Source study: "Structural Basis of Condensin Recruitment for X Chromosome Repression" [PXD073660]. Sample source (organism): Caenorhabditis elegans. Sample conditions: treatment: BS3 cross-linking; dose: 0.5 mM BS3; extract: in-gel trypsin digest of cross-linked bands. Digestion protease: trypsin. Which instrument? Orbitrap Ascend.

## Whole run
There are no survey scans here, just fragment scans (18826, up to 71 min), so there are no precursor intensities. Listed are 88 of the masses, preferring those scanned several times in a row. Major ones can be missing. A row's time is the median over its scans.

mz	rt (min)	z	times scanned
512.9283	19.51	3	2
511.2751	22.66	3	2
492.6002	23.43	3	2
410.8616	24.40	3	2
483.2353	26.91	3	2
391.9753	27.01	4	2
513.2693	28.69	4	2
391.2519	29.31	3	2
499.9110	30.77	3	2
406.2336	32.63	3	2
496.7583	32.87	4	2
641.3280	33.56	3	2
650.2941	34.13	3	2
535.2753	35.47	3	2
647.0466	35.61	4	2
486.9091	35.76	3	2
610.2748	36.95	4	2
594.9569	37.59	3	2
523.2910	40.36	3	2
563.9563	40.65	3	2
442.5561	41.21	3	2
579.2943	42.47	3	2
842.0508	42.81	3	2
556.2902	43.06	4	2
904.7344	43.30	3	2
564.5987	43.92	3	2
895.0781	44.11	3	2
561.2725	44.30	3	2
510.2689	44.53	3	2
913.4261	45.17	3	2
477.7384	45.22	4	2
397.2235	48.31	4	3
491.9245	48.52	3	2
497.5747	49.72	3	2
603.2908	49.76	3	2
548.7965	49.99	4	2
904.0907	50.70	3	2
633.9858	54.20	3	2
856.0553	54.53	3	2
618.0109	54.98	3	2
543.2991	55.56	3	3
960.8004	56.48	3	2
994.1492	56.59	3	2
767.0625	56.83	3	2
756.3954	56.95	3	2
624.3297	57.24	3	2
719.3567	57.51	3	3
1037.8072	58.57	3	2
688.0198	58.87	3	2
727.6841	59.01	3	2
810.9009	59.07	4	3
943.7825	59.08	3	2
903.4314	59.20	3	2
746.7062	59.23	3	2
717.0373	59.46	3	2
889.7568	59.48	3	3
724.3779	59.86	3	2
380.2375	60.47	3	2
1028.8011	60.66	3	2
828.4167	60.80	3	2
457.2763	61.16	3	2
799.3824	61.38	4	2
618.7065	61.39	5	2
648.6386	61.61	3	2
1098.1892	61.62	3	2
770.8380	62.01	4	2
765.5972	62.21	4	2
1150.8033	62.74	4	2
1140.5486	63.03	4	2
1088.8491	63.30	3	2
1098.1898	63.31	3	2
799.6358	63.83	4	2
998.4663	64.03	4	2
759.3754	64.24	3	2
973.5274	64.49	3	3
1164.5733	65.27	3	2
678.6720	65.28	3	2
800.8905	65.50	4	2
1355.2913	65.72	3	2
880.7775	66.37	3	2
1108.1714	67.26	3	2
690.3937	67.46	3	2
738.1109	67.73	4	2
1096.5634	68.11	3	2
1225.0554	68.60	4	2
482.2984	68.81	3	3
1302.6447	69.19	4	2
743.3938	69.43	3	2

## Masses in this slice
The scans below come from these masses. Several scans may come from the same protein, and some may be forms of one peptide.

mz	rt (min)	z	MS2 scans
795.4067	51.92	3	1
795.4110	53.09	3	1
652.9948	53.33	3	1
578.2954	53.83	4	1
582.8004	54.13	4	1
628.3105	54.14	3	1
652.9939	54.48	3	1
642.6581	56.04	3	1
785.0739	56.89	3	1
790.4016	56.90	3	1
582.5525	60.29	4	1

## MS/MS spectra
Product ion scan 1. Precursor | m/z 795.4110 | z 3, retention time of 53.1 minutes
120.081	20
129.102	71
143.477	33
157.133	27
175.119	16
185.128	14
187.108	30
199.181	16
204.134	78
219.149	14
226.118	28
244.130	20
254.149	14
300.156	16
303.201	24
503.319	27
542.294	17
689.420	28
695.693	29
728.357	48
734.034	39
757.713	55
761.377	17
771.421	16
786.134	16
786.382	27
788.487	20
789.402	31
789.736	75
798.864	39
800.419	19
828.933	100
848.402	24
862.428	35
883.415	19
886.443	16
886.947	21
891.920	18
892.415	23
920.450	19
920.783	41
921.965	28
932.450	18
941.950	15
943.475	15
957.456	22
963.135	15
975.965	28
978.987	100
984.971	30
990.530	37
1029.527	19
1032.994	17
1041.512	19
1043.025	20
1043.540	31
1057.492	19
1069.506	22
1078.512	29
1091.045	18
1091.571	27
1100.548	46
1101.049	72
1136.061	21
Fragment annotation: none
Assignment: unassigned

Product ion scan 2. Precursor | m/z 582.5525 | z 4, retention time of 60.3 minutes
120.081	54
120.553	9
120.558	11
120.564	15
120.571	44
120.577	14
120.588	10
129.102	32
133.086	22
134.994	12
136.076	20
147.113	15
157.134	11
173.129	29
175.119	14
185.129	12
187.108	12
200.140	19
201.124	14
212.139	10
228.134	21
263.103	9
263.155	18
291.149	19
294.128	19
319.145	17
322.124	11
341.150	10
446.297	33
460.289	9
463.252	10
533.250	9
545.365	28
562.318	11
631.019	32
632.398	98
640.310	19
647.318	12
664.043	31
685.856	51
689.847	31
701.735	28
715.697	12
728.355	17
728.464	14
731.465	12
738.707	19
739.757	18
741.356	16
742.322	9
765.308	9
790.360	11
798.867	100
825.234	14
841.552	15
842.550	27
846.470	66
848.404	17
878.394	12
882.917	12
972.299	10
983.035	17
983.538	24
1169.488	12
Fragment annotation: 120.081 immonium F | 129.102 y1-H2O | 147.113 y1 | 157.134 a2 | 185.129 b2 | 446.297 y4 | 545.365 y5 | 632.398 y6 | 647.318 b11++ | 728.355 b7 | 731.465 y7 | 738.707 y20+++ | 741.356 b13++ | 790.360 b14-NH3++ | 798.867 b14++ | 848.404 b15++ | 882.917 b16-H2O++
Assignment: IADKNADDRFFTSDVSVSLVK
Probability correct: 0.99

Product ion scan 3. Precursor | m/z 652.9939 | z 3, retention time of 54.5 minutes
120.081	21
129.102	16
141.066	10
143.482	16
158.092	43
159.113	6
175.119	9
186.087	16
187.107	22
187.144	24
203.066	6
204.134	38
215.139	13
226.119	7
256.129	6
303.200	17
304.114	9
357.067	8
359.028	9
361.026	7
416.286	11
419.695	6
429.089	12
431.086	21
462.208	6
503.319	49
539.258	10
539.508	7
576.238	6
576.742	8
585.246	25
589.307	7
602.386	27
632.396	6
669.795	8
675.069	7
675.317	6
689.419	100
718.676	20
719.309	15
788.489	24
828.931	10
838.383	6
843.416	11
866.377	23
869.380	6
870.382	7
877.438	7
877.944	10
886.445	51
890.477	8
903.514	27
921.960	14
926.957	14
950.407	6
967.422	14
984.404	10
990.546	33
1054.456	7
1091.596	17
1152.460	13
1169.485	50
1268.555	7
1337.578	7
Fragment annotation: none
Assignment: unassigned

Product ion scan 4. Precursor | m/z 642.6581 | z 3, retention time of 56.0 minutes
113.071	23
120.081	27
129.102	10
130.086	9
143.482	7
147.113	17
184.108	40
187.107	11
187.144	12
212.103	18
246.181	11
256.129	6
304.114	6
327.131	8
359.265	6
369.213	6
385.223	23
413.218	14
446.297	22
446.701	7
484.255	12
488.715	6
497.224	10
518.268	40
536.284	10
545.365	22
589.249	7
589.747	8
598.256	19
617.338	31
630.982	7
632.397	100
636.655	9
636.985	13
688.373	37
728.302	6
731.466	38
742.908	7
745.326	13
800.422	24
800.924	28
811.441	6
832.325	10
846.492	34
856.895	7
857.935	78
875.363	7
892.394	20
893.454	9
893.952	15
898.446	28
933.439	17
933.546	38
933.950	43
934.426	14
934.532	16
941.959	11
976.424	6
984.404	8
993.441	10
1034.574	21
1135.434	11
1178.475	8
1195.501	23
Relative to scan 2, this peptide measures about 401.23 Da lighter. The peaks in common include scan 2's y1, y4, y5, y6 and y7. Shifted by that mass, divided by the ion's charge: that scan's b7 to 327.131 (b3 here), b11++ to 446.701 (b7++ here).
Fragment annotation: 113.071 a1 | 120.081 immonium F | 129.102 y1-H2O | 130.086 y1-NH3 | 147.113 y1 | 184.108 a2 | 187.107 VS internal | 212.103 b2 | 246.181 y2 | 304.114 TSD internal | 327.131 b3 | 359.265 y3 | 446.297 y4 | 446.701 b7++ | 488.715 b8-NH3++ | 497.224 b8++ | 545.365 y5 | 589.249 b10-H2O++ | 589.747 b10-NH3++ | 598.256 b5 | 632.397 y6 | 636.655 precursor-H2O+++ | 636.985 precursor-NH3+++ | 728.302 b6-NH3 | 731.466 y7 | 742.908 y13++ | 745.326 b6 | 800.422 y14++ | 800.924 y14++ 13C | 846.492 y8 | 857.935 y15++ | 875.363 b7-NH3 | 892.394 b7 | 893.454 y16++ | 893.952 y16++ 13C | 976.424 b8-NH3 | 993.441 b8 | 1034.574 y10 | 1178.475 b10-NH3 | 1195.501 b10
Assignment: [+26.0157]-NADDRFFTSDVSVSLVK
Probability correct: 0.75

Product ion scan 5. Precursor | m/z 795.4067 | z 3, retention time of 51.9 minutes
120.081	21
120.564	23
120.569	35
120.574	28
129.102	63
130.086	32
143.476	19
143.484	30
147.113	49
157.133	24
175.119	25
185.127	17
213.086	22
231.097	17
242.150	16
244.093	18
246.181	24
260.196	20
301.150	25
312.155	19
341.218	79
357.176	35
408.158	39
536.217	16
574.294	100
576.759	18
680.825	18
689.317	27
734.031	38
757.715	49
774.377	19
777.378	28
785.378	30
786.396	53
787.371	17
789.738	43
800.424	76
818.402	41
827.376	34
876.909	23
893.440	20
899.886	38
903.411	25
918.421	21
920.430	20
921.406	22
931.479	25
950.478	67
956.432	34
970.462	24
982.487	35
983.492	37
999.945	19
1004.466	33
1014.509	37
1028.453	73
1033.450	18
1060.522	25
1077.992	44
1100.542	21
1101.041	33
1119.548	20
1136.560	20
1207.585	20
Fragment annotation: 120.081 immonium F | 129.102 y1-H2O | 130.086 y1-NH3 | 147.113 y1 | 242.150 b2 | 246.181 y2 | 357.176 b3 | 785.378 b7 | 789.738 precursor-NH3+++ | 800.424 y14++ | 827.376 b14++ | 876.909 b15++ | 893.440 y16++ | 920.430 b16++ | 950.478 y17++ | 1004.466 b18-H2O++ | 1014.509 y18++ | 1119.548 b20++
Assignment: [+57.0215]-IADKNADDRFFTSDVSVSLVK
Probability correct: 0.40
Alternatives: IAD[+57.0215]KNADDRFFTSDVSVSLVK, probability 0.35; IADK[+57.0215]NADDRFFTSDVSVSLVK, probability 0.15
Localization is not certain.

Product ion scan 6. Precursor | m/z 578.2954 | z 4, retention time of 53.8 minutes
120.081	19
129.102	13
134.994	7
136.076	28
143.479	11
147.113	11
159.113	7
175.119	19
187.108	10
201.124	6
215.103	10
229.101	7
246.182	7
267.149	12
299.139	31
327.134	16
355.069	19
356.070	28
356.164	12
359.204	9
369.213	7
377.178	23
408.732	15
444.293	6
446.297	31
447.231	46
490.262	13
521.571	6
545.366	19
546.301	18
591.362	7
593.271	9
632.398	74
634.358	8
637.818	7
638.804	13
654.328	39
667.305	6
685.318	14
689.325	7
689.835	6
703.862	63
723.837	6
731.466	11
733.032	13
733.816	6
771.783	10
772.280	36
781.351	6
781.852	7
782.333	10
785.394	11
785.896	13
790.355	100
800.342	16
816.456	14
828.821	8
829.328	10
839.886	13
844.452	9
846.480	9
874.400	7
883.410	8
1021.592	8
Relative to scan 2, this peptide measures about 17.03 Da lighter. Recurring here: scan 2's y1, y4, y5, y6 and y7. Moved by the same mass, divided by the ion's charge: scan 2's b11++ to 638.804, b14++ to 790.355, b15++ to 839.886, y20+++ to 733.032.
Fragment annotation: 120.081 immonium F | 129.102 y1-H2O | 147.113 y1 | 246.182 y2 | 356.164 b7++ | 377.178 b10+++ | 446.297 y4 | 545.366 y5 | 632.398 y6 | 638.804 b11++ | 689.325 b12++ | 723.837 b13-H2O++ | 731.466 y7 | 733.032 y20+++ | 781.351 b14-H2O++ | 781.852 b14-H2O++ 13C | 790.355 b14++ | 839.886 b15++ | 874.400 b16-H2O++ | 883.410 b16++
Assignment: IADKN[-17.0265]ADDRFFTSDVSVSLVK
Probability correct: 0.65

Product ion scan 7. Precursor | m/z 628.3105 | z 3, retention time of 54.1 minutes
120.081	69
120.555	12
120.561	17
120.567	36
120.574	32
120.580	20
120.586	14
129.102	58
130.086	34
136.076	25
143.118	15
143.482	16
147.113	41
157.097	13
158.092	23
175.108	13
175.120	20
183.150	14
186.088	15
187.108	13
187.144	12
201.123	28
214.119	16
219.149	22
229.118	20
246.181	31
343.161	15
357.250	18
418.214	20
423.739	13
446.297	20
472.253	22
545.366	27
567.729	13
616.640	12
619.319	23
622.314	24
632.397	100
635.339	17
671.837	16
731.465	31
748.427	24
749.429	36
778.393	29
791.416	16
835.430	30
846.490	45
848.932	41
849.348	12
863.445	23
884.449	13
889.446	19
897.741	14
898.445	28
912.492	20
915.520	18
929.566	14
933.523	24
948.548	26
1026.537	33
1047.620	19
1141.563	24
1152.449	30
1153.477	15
Fragment annotation: 120.081 immonium F | 129.102 y1-H2O | 130.086 y1-NH3 | 147.113 y1 | 246.181 y2 | 446.297 y4 | 545.366 y5 | 567.729 b10-H2O++ | 632.397 y6 | 731.465 y7 | 791.416 y14-H2O++ | 846.490 y8 | 848.932 y15-H2O++ | 849.348 b7 | 884.449 y16-H2O++ | 915.520 y9-H2O | 933.523 y9 | 1152.449 b10
Assignment: N[-17.0265]ADDRFFTSDVSVSLVK
Probability correct: 0.30

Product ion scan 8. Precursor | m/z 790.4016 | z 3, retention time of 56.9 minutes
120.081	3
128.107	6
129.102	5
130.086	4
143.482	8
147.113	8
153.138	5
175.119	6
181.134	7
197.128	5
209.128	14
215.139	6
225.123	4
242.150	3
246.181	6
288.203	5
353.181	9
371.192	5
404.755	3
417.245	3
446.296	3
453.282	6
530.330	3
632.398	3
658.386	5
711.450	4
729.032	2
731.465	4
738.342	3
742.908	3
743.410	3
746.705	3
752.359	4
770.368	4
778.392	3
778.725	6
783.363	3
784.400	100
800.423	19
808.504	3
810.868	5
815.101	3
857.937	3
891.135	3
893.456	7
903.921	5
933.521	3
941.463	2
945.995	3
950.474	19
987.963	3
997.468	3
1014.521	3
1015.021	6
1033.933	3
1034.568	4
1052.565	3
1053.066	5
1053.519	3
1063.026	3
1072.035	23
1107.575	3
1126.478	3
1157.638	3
Against scan 2, this peptide measures about 42.00 Da heavier. The peaks in common include that scan's y1, y4, y6 and y7. Moved by the same mass: scan 2's b7 to 770.368.
Fragment annotation: 120.081 immonium F | 128.107 a1 | 129.102 y1-H2O | 130.086 y1-NH3 | 147.113 y1 | 209.128 b2-H2O | 215.139 y4-NH3++ | 246.181 y2 | 446.296 y4 | 632.398 y6 | 731.465 y7 | 742.908 y13++ | 743.410 y13++ 13C | 752.359 b7-H2O | 770.368 b7 | 784.400 precursor-H2O+++ | 800.423 y14++ | 810.868 b14-H2O++ | 857.937 y15++ | 893.456 y16++ | 903.921 b16-H2O++ | 933.521 y9 | 941.463 y17-H2O++ | 950.474 y17++ | 997.468 b18-NH3++ | 1014.521 y18++ | 1015.021 y18++ 13C | 1034.568 y10 | 1063.026 y19-H2O++ | 1072.035 y19++
Assignment: [+42.0106]-IADKNADDRFFTSDVSVSLVK
Probability correct: 0.85

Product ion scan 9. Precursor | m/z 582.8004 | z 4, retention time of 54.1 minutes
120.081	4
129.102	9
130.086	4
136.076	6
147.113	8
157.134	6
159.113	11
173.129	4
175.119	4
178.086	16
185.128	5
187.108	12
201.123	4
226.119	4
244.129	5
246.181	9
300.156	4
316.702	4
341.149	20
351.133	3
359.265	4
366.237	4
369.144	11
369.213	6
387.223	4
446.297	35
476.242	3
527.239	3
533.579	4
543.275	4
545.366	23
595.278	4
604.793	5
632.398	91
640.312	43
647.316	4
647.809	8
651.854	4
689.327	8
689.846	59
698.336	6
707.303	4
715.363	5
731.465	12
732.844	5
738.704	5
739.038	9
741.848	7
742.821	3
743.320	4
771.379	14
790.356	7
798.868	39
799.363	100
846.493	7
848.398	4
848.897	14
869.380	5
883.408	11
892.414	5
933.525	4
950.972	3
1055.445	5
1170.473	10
Against scan 2, this peptide measures about 0.99 Da heavier. The peaks in common include that scan's b2, y1, y4, y5, y6 and y7. Shifted by that mass, divided by the ion's charge: scan 2's b11++ to 647.809, b13++ to 741.848, b14++ to 799.363, b15++ to 848.897, y20+++ to 739.038.
Fragment annotation: 120.081 immonium F | 129.102 y1-H2O | 130.086 y1-NH3 | 147.113 y1 | 157.134 a2 | 159.113 VS-CO internal | 173.129 SL-CO internal | 185.128 b2 | 187.108 VS internal | 201.123 SL internal | 244.129 DK internal | 246.181 y2 | 300.156 b3 | 316.702 y6++ | 359.265 y3 | 366.237 y7++ | 387.223 SVSL internal | 446.297 y4 | 543.275 b5 | 545.366 y5 | 595.278 b16+++ | 632.398 y6 | 647.809 b11++ | 689.327 b12-H2O++ | 698.336 b12++ | 715.363 y19+++ | 731.465 y7 | 732.844 b13-H2O++ | 739.038 y20+++ | 741.848 b13++ | 790.356 b14-H2O++ | 799.363 b14++ | 846.493 y8 | 848.897 b15++ | 883.408 b16-H2O++ | 892.414 b16++ | 933.525 y9 | 950.972 y17++
Assignment: IADKN[+0.9840]ADDRFFTSDVSVSLVK
Probability correct: 0.98

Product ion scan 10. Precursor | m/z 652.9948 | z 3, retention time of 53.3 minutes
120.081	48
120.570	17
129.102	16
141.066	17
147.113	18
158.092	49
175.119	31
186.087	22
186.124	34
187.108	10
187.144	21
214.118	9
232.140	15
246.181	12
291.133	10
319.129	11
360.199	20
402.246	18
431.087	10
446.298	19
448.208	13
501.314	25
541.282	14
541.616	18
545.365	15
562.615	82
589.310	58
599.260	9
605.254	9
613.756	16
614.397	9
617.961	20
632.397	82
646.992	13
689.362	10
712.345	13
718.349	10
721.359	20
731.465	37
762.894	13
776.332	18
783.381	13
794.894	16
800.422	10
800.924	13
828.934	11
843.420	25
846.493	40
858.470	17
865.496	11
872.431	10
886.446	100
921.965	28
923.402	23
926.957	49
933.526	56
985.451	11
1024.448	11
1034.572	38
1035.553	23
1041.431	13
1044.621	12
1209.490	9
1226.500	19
Fragment annotation: 120.081 immonium F | 129.102 y1-H2O | 147.113 y1 | 158.092 a2 | 186.087 b2 | 187.108 VS internal | 246.181 y2 | 446.298 y4 | 545.365 y5 | 613.756 b10++ | 632.397 y6 | 646.992 precursor-H2O+++ | 731.465 y7 | 776.332 b6 | 800.422 y14++ | 800.924 y14++ 13C | 846.493 y8 | 886.446 y15++ | 921.965 y16++ | 923.402 b7 | 933.526 y9 | 1024.448 b8 | 1034.572 y10 | 1209.490 b10-NH3 | 1226.500 b10
Assignment: NAD[+57.0215]DRFFTSDVSVSLVK
Probability correct: 0.40
Alternatives: NADD[+57.0215]RFFTSDVSVSLVK, probability 0.35
Localization is not certain.

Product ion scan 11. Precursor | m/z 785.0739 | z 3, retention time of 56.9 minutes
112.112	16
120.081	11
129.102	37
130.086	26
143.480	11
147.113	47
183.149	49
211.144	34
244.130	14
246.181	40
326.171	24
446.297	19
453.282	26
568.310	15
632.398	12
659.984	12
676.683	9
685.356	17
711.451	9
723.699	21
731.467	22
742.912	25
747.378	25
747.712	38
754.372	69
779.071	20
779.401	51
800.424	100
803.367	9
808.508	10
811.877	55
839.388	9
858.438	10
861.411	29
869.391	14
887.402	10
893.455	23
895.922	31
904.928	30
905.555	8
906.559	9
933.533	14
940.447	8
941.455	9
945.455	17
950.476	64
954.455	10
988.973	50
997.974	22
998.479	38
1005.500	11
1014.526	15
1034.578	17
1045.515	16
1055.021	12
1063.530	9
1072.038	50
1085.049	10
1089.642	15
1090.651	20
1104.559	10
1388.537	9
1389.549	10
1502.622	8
Against scan 2, the neutral mass is about 26.02 Da heavier. Shared peaks include that scan's y1, y4, y6 and y7. Moved by the same mass, divided by the ion's charge: that scan's b2 to 211.144, b7 to 754.372, b14++ to 811.877, b15++ to 861.411.
Fragment annotation: 112.112 a1 | 120.081 immonium F | 129.102 y1-H2O | 130.086 y1-NH3 | 147.113 y1 | 183.149 a2 | 211.144 b2 | 244.130 DK internal | 246.181 y2 | 326.171 b3 | 446.297 y4 | 568.310 b5 | 632.398 y6 | 676.683 y18+++ | 731.467 y7 | 742.912 y13++ | 754.372 b7 | 779.071 precursor-H2O+++ | 779.401 precursor-NH3+++ | 800.424 y14++ | 803.367 b14-NH3++ | 811.877 b14++ | 861.411 b15++ | 893.455 y16++ | 895.922 b16-H2O++ | 904.928 b16++ | 933.533 y9 | 945.455 b17-H2O++ | 950.476 y17++ | 954.455 b17++ | 988.973 b18-H2O++ | 997.974 b18++ | 998.479 b18++ 13C | 1014.526 y18++ | 1034.578 y10 | 1045.515 b19-H2O++ | 1063.530 y19-NH3++ | 1072.038 y19++
Assignment: [+26.0157]-IADKNADDRFFTSDVSVSLVK
Probability correct: 0.80

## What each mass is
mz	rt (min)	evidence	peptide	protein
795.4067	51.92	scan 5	[+57.0215]-IADKNADDRFFTSDVSVSLVK (site uncertain)	dpy-26
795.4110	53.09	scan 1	no label	-
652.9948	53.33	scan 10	NAD[+57.0215]DRFFTSDVSVSLVK (only a guess)	dpy-26, if the peptide is right
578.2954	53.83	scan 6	IADKN[-17.0265]ADDRFFTSDVSVSLVK (uncertain)	dpy-26, if the peptide is right
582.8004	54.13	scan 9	IADKN[+0.9840]ADDRFFTSDVSVSLVK	dpy-26
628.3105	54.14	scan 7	N[-17.0265]ADDRFFTSDVSVSLVK (only a guess)	dpy-26, if the peptide is right
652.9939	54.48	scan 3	no label	-
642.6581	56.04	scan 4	[+26.0157]-NADDRFFTSDVSVSLVK (uncertain)	dpy-26, if the peptide is right
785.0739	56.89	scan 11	[+26.0157]-IADKNADDRFFTSDVSVSLVK (uncertain)	dpy-26, if the peptide is right
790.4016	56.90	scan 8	[+42.0106]-IADKNADDRFFTSDVSVSLVK	dpy-26
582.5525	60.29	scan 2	IADKNADDRFFTSDVSVSLVK	dpy-26